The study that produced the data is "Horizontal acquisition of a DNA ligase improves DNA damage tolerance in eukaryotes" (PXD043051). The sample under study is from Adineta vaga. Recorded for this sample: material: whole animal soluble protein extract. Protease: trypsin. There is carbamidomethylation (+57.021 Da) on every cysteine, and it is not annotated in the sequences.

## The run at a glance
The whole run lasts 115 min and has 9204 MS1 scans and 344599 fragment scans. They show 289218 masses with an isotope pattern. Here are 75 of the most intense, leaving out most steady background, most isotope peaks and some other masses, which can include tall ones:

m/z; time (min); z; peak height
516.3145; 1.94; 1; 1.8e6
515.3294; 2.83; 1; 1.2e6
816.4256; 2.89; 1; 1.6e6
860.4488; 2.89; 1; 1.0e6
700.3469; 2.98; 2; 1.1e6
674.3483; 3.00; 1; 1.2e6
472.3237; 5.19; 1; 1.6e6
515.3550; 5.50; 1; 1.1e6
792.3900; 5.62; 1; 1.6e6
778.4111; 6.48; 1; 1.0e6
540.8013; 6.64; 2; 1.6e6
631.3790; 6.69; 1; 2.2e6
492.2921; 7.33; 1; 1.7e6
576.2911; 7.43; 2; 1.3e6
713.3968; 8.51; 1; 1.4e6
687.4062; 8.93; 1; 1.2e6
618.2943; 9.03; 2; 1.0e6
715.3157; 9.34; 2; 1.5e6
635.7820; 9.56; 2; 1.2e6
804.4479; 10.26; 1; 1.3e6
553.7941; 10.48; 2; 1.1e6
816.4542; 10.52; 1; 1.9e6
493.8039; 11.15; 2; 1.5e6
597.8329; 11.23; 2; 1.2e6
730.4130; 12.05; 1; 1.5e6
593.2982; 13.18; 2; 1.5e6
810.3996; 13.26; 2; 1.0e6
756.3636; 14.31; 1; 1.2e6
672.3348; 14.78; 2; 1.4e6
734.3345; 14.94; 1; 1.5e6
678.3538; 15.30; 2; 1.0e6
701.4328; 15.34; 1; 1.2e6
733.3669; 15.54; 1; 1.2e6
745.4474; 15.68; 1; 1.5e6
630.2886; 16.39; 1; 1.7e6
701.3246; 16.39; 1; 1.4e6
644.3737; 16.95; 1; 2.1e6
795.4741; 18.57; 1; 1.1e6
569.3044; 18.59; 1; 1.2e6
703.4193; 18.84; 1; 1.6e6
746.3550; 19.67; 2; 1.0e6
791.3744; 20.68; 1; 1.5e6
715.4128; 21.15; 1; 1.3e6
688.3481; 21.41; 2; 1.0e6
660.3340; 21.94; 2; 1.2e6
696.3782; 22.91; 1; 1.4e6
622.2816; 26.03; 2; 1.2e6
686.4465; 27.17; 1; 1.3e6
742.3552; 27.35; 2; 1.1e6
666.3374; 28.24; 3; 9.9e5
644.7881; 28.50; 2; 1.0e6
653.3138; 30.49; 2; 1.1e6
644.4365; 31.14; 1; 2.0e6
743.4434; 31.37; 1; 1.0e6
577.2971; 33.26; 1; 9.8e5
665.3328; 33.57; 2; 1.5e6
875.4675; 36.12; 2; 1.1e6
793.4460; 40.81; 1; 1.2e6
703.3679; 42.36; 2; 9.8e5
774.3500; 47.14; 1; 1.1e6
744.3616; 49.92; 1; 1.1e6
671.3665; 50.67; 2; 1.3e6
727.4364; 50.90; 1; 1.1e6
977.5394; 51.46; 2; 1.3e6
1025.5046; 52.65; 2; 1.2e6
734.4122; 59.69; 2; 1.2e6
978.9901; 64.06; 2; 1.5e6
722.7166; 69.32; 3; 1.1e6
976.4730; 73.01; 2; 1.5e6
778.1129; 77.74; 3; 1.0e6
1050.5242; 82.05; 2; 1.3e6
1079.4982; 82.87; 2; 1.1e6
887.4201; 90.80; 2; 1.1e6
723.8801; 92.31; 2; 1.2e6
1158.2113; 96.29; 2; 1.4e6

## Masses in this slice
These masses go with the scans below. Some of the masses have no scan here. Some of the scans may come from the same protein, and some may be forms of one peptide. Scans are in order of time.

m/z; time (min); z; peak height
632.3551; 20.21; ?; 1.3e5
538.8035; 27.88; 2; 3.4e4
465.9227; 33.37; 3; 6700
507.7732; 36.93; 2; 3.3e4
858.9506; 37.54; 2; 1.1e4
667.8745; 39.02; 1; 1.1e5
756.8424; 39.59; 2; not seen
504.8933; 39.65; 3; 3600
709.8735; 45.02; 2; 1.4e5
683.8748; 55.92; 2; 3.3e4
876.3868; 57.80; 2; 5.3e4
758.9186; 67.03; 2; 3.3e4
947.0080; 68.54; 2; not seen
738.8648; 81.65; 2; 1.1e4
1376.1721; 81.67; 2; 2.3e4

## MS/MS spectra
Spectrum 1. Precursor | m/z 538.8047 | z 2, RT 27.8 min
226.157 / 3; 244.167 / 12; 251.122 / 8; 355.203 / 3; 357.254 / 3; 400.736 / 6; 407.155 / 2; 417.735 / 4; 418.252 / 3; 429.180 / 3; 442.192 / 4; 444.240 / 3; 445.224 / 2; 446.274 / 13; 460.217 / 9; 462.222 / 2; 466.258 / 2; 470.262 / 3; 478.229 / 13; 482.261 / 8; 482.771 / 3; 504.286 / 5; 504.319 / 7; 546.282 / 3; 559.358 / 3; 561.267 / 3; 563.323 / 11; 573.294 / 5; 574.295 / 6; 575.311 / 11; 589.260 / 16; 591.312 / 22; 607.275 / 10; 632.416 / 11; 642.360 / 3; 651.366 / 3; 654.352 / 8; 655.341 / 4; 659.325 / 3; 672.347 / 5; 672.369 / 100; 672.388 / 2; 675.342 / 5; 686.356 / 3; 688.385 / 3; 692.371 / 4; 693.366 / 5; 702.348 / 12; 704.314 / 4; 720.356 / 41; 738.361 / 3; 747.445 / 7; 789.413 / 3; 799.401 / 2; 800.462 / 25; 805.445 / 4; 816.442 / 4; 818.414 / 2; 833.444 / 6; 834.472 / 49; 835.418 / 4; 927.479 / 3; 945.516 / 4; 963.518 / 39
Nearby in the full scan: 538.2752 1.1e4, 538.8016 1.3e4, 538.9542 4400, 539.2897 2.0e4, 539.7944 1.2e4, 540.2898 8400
Sequence: IESDKFLPK
Assignment confidence: high
Could also be: none
Assigned peaks: y2-H2O at 226.157, y2 at 244.167, y3 at 357.254, y7 2+ at 417.735, int(SDKF) at 478.229, y8 2+ at 482.261, int(DKFL) at 504.286, y4 at 504.319, b5 at 573.294, y5 at 632.416, b6-H2O at 702.348, b6 at 720.356, y6 at 747.445, a7 at 805.445, b7 at 833.444, y7 at 834.472, y8-H2O at 945.516, y8 at 963.518

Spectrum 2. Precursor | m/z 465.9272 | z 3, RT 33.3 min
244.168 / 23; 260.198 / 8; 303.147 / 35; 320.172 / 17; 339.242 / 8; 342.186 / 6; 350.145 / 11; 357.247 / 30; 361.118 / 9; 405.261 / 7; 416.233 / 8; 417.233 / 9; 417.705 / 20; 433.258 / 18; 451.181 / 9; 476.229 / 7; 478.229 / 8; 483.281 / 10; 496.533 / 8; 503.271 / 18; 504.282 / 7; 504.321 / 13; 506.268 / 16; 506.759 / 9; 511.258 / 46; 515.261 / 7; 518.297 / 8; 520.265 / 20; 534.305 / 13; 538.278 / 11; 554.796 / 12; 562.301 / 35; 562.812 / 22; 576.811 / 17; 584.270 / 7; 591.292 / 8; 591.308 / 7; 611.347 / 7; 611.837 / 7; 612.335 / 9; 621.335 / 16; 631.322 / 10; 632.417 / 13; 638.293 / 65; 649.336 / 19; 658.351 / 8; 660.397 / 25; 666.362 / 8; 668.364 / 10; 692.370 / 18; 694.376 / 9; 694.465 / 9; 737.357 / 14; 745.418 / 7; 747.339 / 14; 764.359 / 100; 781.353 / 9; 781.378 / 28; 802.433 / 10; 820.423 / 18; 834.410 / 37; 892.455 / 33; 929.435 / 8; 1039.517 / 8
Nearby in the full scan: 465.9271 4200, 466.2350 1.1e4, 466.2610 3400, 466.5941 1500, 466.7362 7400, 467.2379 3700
Compared with scan 1, the neutral mass is about 319.16 Da heavier. Shared peaks include that scan's y2, y3, y4 and y5. Moved by the same mass: scan 1's b5 to 892.455 (b7 here), b6 to 1039.517 (b8 here).
Sequence: YRIESDKFLPK
Assignment confidence: high
Could also be: none
Assigned peaks: y2 at 244.168, b2-NH3 at 303.147, b2 at 320.172, y3-H2O at 339.242, y3 at 357.247, a3 at 405.261, b3-NH3 at 416.233, b3 at 433.258, int(SDKF) at 478.229, int(DKFL) at 504.282, y4 at 504.321, b8-H2O 2+ at 511.258, b8 2+ at 520.265, a4 at 534.305, b4 at 562.301, b9 2+ at 576.811, a5 at 621.335, b5-H2O at 631.322, y5 at 632.417, b5 at 649.336, b6-NH3 at 747.339, b6 at 764.359, b7 at 892.455, b8 at 1039.517

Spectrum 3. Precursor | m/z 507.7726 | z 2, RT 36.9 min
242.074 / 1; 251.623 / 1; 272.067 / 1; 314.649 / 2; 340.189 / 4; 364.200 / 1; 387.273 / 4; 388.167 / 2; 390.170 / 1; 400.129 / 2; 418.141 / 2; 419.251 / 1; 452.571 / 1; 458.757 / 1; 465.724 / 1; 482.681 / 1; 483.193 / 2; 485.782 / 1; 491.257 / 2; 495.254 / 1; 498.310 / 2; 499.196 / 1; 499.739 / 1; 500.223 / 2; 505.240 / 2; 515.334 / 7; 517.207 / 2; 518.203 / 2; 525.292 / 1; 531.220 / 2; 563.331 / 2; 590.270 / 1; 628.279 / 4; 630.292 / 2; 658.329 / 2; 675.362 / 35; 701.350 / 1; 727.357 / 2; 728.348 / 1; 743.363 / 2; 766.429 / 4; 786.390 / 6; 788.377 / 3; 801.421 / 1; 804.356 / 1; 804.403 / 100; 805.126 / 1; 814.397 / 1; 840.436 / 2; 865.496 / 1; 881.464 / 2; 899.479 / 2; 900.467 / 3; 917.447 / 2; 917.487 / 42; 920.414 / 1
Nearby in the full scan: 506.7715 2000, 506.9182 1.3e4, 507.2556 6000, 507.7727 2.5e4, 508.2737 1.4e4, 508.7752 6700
Sequence: PIECQVIR
Assignment confidence: high
Could also be: none
Assigned peaks: b3 at 340.189, y3 at 387.273, int(CQV) at 388.167, int(ECQ-H2O) at 400.129, int(ECQ) at 418.141, y4-NH3 at 498.310, b4 at 500.223, y4 at 515.334, int(ECQV) at 517.207, b5 at 628.279, y5-NH3 at 658.329, y5 at 675.362, b6 at 727.357, y6-H2O at 786.390, y6 at 804.403, b7 at 840.436, y7-H2O at 899.479, y7-NH3 at 900.467, y7 at 917.487

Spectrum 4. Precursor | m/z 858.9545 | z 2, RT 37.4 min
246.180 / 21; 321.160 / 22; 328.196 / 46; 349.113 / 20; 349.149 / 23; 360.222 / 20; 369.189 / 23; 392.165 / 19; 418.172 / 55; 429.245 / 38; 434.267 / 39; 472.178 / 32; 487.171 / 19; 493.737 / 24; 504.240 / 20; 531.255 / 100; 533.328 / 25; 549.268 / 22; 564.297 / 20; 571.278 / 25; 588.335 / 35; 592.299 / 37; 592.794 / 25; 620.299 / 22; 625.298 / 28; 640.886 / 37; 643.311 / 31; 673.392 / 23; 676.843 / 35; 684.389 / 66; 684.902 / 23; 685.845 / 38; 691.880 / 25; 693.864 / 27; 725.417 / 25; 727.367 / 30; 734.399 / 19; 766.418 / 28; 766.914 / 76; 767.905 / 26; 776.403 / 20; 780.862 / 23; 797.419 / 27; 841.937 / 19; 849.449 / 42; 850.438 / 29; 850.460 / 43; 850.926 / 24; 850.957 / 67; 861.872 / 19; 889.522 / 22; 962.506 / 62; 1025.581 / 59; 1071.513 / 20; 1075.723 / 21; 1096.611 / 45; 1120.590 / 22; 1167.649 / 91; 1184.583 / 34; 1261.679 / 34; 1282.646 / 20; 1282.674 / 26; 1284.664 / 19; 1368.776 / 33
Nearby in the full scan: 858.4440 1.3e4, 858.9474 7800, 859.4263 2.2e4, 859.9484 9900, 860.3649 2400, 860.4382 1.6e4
Sequence: NAYSIAAHQS[Formyl]LVSTVK
Assignment confidence: medium
Could also be: NAYSIAAHQSLVSTVK[Formyl] (very low)
The doubt is over which residue is modified.
Assigned peaks (first sequence): y2 at 246.180, a3 at 321.160, b3 at 349.149, b4-H2O at 418.172, y4 at 434.267, b5-H2O at 531.255, y5 at 533.328, b5 at 549.268, b11 2+ at 592.794, b6 at 620.299, b13-H2O 2+ at 676.843, b13 2+ at 685.845, b14-H2O 2+ at 727.367, y14 2+ at 766.418, parent-NH3 2+ at 850.438, y8 at 889.522, b10 at 1071.513, b11 at 1184.583, y13 at 1368.776

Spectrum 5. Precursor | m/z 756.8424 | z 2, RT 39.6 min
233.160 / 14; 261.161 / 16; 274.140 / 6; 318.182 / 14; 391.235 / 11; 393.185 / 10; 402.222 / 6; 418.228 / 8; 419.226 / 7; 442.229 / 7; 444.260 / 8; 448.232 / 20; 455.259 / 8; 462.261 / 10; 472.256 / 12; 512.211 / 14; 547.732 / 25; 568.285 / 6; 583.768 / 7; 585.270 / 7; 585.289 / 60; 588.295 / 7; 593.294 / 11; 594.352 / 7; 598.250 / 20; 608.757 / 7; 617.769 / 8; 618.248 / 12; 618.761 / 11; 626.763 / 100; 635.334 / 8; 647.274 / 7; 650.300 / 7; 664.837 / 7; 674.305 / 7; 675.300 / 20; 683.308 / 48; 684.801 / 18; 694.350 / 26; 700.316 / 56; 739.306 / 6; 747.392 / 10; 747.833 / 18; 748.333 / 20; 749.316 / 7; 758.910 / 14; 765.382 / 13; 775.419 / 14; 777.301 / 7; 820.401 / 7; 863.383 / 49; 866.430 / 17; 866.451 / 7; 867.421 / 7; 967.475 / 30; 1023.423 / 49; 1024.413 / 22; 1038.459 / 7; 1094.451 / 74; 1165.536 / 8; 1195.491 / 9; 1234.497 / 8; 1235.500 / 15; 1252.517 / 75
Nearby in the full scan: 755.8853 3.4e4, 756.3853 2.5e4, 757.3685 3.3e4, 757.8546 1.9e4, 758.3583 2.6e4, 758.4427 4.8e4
Sequence: FLGTACYDHSWR
Assignment confidence: high
Could also be: none
Assigned peaks: b2 at 261.161, b3 at 318.182, a4 at 391.235, b4 at 419.226, y3 at 448.232, b5-H2O at 472.256, y7 2+ at 512.211, y8 2+ at 547.732, y4 at 585.289, y9 2+ at 598.250, y10-H2O 2+ at 617.769, y10-NH3 2+ at 618.248, y10 2+ at 626.763, b6 at 650.300, y11-H2O 2+ at 674.305, y11 2+ at 683.308, y5 at 700.316, parent-H2O 2+ at 747.833, parent-NH3 2+ at 748.333, y6 at 863.383, y7 at 1023.423, y8 at 1094.451, y9 at 1195.491, y10-H2O at 1234.497, y10-NH3 at 1235.500, y10 at 1252.517

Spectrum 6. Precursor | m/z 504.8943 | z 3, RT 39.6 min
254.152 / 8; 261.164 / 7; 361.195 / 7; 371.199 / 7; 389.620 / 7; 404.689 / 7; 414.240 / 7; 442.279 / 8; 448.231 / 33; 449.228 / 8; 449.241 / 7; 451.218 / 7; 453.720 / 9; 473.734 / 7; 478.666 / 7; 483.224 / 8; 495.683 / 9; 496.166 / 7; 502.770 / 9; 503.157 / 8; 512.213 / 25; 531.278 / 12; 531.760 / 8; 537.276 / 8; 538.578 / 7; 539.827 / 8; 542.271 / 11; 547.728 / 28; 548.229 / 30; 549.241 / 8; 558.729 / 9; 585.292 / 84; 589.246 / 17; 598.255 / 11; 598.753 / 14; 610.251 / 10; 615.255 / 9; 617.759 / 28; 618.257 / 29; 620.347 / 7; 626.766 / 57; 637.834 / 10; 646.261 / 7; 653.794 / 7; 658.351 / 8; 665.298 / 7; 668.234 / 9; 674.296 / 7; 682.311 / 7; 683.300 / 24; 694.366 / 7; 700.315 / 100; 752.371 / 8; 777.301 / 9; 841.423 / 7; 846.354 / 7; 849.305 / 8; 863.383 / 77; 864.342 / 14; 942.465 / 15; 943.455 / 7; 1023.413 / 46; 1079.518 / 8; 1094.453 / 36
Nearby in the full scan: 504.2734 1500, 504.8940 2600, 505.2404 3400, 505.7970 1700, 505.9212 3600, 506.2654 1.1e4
Same neutral mass as scan 5, at another charge and at about the same time. Shared peaks include scan 5's y6, y7, y7 2+, y8, y8 2+, y9 2+, y10 2+ and y11 2+.
Sequence: FLGTACYDHSWR
Assignment confidence: high
Could also be: none
Assigned peaks: b2 at 261.164, y2 at 361.195, y3 at 448.231, y7 2+ at 512.213, y8 2+ at 547.728, y8 2+ isotope at 548.229, y4 at 585.292, y9-H2O 2+ at 589.246, y9 2+ at 598.255, y9 2+ isotope at 598.753, y10-H2O 2+ at 617.759, y10-NH3 2+ at 618.257, y10 2+ at 626.766, y11-H2O 2+ at 674.296, y5-H2O at 682.311, y11 2+ at 683.300, y5 at 700.315, y6-NH3 at 846.354, y6 at 863.383, y7 at 1023.413, y8 at 1094.453

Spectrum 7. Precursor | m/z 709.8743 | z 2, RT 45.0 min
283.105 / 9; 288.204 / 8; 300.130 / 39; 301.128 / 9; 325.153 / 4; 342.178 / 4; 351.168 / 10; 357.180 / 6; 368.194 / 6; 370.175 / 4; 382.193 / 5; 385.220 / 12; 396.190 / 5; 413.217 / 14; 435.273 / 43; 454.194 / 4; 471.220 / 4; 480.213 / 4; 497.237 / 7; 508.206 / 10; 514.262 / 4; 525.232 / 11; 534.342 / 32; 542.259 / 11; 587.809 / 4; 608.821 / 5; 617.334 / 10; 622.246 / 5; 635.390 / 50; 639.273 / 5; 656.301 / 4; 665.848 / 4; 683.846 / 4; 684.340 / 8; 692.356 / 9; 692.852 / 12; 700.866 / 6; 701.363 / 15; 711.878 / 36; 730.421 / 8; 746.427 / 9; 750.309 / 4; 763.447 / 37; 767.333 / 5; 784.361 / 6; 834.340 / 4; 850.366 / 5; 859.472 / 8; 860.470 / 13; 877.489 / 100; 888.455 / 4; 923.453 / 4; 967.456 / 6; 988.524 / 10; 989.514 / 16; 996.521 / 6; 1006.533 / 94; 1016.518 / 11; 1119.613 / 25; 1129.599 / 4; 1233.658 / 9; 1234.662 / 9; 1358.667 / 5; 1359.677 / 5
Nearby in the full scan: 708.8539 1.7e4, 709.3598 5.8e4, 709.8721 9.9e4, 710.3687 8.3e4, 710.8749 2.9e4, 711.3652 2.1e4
Sequence: ANNLENQTIFVR
Assignment confidence: high
Could also be: none
Assigned peaks: b3-NH3 at 283.105, b3 at 300.130, int(NNL) at 342.178, int(NLE) at 357.180, a4 at 385.220, b4-NH3 at 396.190, b4 at 413.217, int(NNLE) at 471.220, a5 at 514.262, b5-NH3 at 525.232, y4 at 534.342, b5 at 542.259, y10-NH3 2+ at 608.821, y10 2+ at 617.334, y5 at 635.390, b6-NH3 at 639.273, b6 at 656.301, y11-NH3 2+ at 665.848, parent-H2O 2+ at 700.866, parent-NH3 2+ at 701.363, y6-NH3 at 746.427, y6 at 763.447, b7-NH3 at 767.333, b7 at 784.361, y7-H2O at 859.472, y7-NH3 at 860.470, y7 at 877.489, y8-H2O at 988.524, y8-NH3 at 989.514, y8 at 1006.533, y9 at 1119.613, y10 at 1233.658, y10 isotope at 1234.662

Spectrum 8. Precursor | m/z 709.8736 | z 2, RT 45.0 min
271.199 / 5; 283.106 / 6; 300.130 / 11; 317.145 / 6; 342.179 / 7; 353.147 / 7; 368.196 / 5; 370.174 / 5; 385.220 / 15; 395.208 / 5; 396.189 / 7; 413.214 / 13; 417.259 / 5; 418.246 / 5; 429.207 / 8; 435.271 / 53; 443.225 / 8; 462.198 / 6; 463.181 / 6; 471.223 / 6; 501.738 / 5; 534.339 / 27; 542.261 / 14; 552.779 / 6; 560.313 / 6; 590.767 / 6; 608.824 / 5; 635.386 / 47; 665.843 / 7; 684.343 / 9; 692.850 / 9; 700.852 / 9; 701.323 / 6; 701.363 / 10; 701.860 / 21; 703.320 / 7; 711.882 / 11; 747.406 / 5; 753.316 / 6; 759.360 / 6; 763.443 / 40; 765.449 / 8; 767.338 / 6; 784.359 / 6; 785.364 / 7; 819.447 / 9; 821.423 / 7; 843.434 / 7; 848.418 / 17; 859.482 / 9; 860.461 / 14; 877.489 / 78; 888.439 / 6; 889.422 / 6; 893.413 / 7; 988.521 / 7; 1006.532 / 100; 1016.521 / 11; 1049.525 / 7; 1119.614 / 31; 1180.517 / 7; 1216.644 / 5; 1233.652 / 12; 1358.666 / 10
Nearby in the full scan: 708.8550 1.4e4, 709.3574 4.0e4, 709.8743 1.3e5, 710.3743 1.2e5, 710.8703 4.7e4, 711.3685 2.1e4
Same precursor as scan 7 and at about the same time. The peaks in common include scan 7's b7, y4, y5, y6, y7, y8, y9 and y10.
Sequence: ANNLENQTIFVR
Assignment confidence: high
Could also be: none
Assigned peaks: b3-NH3 at 283.106, b3 at 300.130, int(NNL) at 342.179, a4 at 385.220, b4-H2O at 395.208, b4-NH3 at 396.189, b4 at 413.214, int(NNLE) at 471.223, y4 at 534.339, b5 at 542.261, y9 2+ at 560.313, y10-NH3 2+ at 608.824, y5 at 635.386, y11-NH3 2+ at 665.843, parent-NH3 2+ at 701.363, y6 at 763.443, b7-NH3 at 767.338, b7 at 784.359, y7-H2O at 859.482, y7-NH3 at 860.461, y7 at 877.489, y8-H2O at 988.521, y8 at 1006.532, y9 at 1119.614, y10 at 1233.652

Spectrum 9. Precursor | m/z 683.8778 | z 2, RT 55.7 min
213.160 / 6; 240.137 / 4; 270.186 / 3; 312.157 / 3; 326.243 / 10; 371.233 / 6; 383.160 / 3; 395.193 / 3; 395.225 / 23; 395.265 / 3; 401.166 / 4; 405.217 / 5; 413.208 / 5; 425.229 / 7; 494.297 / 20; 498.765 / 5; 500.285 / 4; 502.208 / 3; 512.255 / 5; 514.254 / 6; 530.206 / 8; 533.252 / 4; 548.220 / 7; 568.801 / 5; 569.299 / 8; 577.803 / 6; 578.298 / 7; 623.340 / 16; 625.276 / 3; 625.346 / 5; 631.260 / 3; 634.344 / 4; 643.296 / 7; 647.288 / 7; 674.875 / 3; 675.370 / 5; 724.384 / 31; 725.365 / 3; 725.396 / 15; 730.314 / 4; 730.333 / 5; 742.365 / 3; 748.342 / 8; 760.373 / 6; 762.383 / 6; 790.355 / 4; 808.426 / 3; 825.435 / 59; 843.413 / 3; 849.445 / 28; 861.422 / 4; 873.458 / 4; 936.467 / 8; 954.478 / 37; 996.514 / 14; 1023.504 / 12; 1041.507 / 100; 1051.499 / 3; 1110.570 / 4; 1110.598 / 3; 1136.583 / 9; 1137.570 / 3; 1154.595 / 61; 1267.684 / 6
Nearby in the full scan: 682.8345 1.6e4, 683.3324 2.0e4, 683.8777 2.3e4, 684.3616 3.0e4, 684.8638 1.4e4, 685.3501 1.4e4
Sequence: EKIFPSFTELR
Assignment confidence: low
Could also be: none
Assigned peaks: b2-H2O at 240.137, b3 at 371.233, b7 2+ at 425.229, y8 2+ at 498.765, b4-H2O at 500.285, parent-H2O 2+ at 674.875, parent-NH3 2+ at 675.370, b7 at 849.445, y8 at 996.514

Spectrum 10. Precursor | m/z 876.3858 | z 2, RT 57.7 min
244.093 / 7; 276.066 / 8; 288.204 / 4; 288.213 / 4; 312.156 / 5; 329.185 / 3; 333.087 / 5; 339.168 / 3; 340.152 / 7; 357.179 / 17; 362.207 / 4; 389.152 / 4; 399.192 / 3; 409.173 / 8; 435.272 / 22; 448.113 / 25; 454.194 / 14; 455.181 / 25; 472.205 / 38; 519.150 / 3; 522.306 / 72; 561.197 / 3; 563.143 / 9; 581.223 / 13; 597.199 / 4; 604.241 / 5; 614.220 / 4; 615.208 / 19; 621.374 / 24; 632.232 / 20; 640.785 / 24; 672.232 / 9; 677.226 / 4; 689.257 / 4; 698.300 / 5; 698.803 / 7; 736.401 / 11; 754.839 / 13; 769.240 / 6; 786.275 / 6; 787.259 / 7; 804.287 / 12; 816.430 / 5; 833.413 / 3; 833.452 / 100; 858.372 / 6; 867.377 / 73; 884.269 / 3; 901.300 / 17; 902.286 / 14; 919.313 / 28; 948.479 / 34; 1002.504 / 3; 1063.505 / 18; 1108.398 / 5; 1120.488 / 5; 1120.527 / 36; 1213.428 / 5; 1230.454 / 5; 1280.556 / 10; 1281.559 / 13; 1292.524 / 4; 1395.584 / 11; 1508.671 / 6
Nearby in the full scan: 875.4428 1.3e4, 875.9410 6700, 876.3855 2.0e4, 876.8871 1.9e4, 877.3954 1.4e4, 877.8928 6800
Sequence: QDLDCGDDPDVSFIR
Assignment confidence: high
Could also be: none
Assigned peaks: b2 at 244.093, int(DC) at 276.066, y2 at 288.204, int(PDV) at 312.156, a3 at 329.185, int(DCG) at 333.087, b3-H2O at 339.168, b3-NH3 at 340.152, b3 at 357.179, int(LDC) at 389.152, y3 at 435.272, int(DCGD) at 448.113, b4-H2O at 454.194, b4-NH3 at 455.181, b4 at 472.205, y4 at 522.306, a5 at 604.241, b5-H2O at 614.220, b5-NH3 at 615.208, y5 at 621.374, b5 at 632.232, y11 2+ at 640.785, b6-NH3 at 672.232, b6 at 689.257, y12 2+ at 698.300, y12 2+ isotope at 698.803, y6 at 736.401, y13 2+ at 754.839, b7-H2O at 786.275, b7-NH3 at 787.259, b7 at 804.287, y7-NH3 at 816.430, y7 at 833.452, parent-H2O 2+ at 867.377, b8-H2O at 901.300, b8-NH3 at 902.286, b8 at 919.313, y8 at 948.479, y9 at 1063.505, y10 at 1120.527, b11-NH3 at 1213.428, b11 at 1230.454, y11 at 1280.556, y11 isotope at 1281.559, y12 at 1395.584, y13 at 1508.671

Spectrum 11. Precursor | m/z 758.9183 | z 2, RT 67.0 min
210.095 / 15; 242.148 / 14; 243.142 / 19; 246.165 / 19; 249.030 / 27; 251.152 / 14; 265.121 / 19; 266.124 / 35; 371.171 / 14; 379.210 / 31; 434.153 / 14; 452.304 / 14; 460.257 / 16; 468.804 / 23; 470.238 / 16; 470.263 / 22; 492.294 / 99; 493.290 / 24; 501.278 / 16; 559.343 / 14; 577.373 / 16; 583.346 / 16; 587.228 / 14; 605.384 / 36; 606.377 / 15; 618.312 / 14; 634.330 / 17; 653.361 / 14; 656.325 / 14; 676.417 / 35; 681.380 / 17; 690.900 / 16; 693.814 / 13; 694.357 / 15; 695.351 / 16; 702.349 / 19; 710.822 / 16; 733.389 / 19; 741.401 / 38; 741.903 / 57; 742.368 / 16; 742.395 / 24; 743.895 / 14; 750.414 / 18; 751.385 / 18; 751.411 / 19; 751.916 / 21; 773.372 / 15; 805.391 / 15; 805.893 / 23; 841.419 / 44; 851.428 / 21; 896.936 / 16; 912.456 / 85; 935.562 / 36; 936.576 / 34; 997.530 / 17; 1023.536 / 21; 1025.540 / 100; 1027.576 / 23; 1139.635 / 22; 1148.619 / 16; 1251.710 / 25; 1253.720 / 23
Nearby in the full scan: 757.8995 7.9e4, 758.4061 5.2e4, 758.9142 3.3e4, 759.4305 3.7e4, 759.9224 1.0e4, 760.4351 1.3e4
Sequence: HQLLLAFQEYVR
Assignment confidence: high
Could also be: none
Assigned peaks: b2 at 266.124, b3 at 379.210, int(LAFQ) at 460.257, b4 at 492.294, b5 at 605.384, b6 at 676.417, y11-H2O 2+ at 681.380, y5 at 694.357, parent-NH3 2+ at 750.414, y6 at 841.419, y7 at 912.456, y8 at 1025.540, y10 at 1251.710

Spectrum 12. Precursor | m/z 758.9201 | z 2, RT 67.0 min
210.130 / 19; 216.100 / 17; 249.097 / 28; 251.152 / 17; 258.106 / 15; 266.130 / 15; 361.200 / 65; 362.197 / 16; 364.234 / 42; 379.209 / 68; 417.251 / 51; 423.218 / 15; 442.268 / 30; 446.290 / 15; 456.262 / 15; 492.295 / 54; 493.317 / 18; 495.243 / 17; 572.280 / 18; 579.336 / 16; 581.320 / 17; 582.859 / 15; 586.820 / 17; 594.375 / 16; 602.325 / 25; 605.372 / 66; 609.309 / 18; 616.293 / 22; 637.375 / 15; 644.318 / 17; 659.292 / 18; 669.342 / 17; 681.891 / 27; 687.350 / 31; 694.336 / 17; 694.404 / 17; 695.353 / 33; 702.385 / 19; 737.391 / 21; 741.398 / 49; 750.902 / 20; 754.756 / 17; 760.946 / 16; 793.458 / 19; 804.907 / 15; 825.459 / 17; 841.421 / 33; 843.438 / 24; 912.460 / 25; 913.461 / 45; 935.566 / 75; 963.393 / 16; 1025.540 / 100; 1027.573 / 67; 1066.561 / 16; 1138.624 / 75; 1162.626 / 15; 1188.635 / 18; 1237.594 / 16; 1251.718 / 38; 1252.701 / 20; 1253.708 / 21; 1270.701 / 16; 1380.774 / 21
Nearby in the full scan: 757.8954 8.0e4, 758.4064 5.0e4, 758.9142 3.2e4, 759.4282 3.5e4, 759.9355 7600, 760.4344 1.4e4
Same precursor as scan 11 and at about the same time. The peaks in common include that scan's b2, b3, b4, b5, y6, y7, y8 and y10.
Sequence: HQLLLAFQEYVR
Assignment confidence: fairly high
Could also be: none
Assigned peaks: b2-NH3 at 249.097, b2 at 266.130, b3-H2O at 361.200, b3 at 379.209, b4 at 492.295, b5 at 605.372, y6 at 841.421, y7 at 912.460, y8 at 1025.540, y9 at 1138.624, y10 at 1251.718

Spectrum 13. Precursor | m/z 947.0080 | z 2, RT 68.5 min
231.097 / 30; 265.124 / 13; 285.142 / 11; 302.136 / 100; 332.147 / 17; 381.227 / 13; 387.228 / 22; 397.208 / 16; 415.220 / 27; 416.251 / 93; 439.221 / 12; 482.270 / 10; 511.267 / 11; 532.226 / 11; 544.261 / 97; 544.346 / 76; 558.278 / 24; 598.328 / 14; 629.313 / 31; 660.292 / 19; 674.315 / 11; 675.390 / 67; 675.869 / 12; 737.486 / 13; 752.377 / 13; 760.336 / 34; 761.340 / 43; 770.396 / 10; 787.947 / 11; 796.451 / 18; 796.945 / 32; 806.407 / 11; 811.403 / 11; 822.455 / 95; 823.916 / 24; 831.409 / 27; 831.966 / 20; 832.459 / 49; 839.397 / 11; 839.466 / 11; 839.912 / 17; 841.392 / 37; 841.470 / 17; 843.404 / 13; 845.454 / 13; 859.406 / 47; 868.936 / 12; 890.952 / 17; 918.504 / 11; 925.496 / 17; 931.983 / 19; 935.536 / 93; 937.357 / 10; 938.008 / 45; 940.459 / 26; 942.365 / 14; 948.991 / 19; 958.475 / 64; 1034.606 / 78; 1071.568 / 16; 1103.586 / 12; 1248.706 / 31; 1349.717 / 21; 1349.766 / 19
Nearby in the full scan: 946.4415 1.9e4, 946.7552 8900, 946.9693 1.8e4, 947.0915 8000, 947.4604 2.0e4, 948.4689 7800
Sequence: TQ[Deamidated]ALETDVVIFMKPATK
Assignment confidence: high
Could also be: none
Assigned peaks: b2 at 231.097, b3 at 302.136, a4 at 387.228, b4-H2O at 397.208, b4 at 415.220, y4 at 416.251, b5 at 544.261, y5 at 544.346, y6 at 675.390, b7 at 760.336, y14 2+ at 796.451, y7 at 822.455, a8 at 831.409, y15 2+ at 831.966, b8-H2O at 841.392, b8 at 859.406, y8-NH3 at 918.504, y8 at 935.536, parent-H2O 2+ at 938.008, b9-H2O at 940.459, b9 at 958.475, y9 at 1034.606, b10 at 1071.568, y11 at 1248.706, y12 at 1349.766

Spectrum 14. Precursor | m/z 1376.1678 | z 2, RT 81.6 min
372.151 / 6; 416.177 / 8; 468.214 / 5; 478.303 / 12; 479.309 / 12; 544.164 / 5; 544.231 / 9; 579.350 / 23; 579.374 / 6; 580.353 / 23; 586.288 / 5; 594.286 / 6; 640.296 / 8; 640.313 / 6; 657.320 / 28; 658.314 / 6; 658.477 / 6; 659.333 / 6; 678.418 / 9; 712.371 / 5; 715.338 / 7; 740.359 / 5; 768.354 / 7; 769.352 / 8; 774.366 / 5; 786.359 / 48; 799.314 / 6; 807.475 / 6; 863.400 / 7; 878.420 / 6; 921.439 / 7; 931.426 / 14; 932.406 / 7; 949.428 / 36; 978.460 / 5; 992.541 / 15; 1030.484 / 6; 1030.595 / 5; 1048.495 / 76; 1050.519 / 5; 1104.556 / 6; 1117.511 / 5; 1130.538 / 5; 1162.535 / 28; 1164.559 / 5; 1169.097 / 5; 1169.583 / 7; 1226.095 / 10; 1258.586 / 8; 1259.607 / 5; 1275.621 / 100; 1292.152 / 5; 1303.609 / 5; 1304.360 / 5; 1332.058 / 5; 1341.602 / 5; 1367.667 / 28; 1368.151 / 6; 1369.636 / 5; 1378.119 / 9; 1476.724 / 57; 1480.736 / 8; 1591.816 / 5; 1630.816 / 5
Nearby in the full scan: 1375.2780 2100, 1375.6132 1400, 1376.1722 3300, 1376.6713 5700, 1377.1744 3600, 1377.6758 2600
Sequence: ANQSE[Methyl]LEYVNIPEEEGQEVTFALK
Assignment confidence: medium
Could also be: none
Assigned peaks: y4 at 478.303, b5 at 544.231, y5 at 579.350, b6-NH3 at 640.296, b6 at 657.320, y6 at 678.418, b7-H2O at 768.354, b7 at 786.359, b8-NH3 at 932.406, b8 at 949.428, y9 at 992.541, b9-H2O at 1030.484, b9 at 1048.495, y19 2+ at 1104.556, b10 at 1162.535, b11-NH3 at 1258.586, b11 at 1275.621, parent-NH3 2+ at 1367.667, y13 at 1476.724

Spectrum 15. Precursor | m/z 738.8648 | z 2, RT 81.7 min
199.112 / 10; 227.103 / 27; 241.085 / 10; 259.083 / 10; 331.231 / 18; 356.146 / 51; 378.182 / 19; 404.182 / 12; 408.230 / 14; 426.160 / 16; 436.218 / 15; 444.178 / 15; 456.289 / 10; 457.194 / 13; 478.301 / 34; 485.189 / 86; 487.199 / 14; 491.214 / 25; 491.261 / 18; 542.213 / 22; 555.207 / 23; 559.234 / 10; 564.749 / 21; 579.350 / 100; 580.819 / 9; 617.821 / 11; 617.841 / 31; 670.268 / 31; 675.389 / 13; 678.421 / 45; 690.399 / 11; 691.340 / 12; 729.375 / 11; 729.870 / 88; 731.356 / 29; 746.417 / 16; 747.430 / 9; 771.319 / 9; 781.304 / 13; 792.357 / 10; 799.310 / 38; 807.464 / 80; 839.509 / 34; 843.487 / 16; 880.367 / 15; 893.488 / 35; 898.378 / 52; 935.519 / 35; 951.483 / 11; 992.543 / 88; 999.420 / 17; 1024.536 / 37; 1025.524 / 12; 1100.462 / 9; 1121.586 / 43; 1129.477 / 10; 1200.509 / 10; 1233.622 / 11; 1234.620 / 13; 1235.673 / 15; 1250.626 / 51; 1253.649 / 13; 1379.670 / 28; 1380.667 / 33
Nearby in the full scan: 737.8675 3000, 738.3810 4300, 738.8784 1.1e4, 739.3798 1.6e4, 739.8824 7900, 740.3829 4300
Sequence: PEEEGQEVTFALK
Assignment confidence: high
Could also be: none
Assigned peaks: b2 at 227.103, y3 at 331.231, b3 at 356.146, a4 at 457.194, y4 at 478.301, b4 at 485.189, b5 at 542.213, y5 at 579.350, b6 at 670.268, y6 at 678.421, a7 at 771.319, b7-H2O at 781.304, b7 at 799.310, y7 at 807.464, b8-H2O at 880.367, b8 at 898.378, y8 at 935.519, y9 at 992.543, b9 at 999.420, y10 at 1121.586, b10-NH3 at 1129.477, b11-NH3 at 1200.509, y11 at 1250.626, y12 at 1379.670, y12 isotope at 1380.667

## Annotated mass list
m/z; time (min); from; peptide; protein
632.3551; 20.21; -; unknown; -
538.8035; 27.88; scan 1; IESDKFLPK; DUF4139 domain-containing protein (A0A814KCX0)
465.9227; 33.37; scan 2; YRIESDKFLPK; DUF4139 domain-containing protein (A0A814KCX0)
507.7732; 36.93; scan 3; PIECQVIR; a variant or close relative of DUF4139 domain-containing protein (A0A814KCX0)
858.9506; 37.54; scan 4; NAYSIAAHQS[Formyl]LVSTVK (site uncertain); Pre-mRNA processing factor 4 (PRP4)-like domain-containing protein (A0A813RXP9)
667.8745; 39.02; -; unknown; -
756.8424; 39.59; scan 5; FLGTACYDHSWR; Pre-mRNA processing factor 4 (PRP4)-like domain-containing protein (A0A813RXP9)
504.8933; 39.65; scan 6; FLGTACYDHSWR; Pre-mRNA processing factor 4 (PRP4)-like domain-containing protein (A0A813RXP9)
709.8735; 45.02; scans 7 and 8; ANNLENQTIFVR; a variant or close relative of DUF4139 domain-containing protein (A0A814KCX0)
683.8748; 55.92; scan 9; EKIFPSFTELR (uncertain); DUF4139 domain-containing protein (A0A814KCX0), if the peptide is right
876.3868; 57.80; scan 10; QDLDCGDDPDVSFIR; DUF4139 domain-containing protein (A0A814KCX0)
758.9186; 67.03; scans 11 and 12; HQLLLAFQEYVR; DUF2252 domain-containing protein (A0A813VI80)
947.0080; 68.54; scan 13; TQ[Deamidated]ALETDVVIFMKPATK; DUF2252 domain-containing protein (A0A813VI80)
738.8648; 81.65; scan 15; PEEEGQEVTFALK; DUF4139 domain-containing protein (A0A814KCX0)
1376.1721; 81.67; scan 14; ANQSE[Methyl]LEYVNIPEEEGQEVTFALK (uncertain); DUF4139 domain-containing protein (A0A814KCX0), if the peptide is right

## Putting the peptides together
- Scans 1, 2, 3, 7, 8, 10 and 15: 6 peptides of DUF4139 domain-containing protein (XAT740_LOCUS15685, A0A814KCX0, Adineta ricciae) or of its close relatives. Scans 9 and 14 may belong here too.
- Scans 4, 5 and 6: 2 peptides of Pre-mRNA processing factor 4 (PRP4)-like domain-containing protein (EDS130_LOCUS4220, A0A813RXP9, Adineta ricciae). These scans cover residues 323-334 and 427-442 of its 511 residues.
- Scans 11, 12 and 13: 2 peptides of DUF2252 domain-containing protein (JYZ213_LOCUS7156, A0A813VI80, Adineta steineri). These scans cover residues 672-683 and 725-741 of its 927 residues.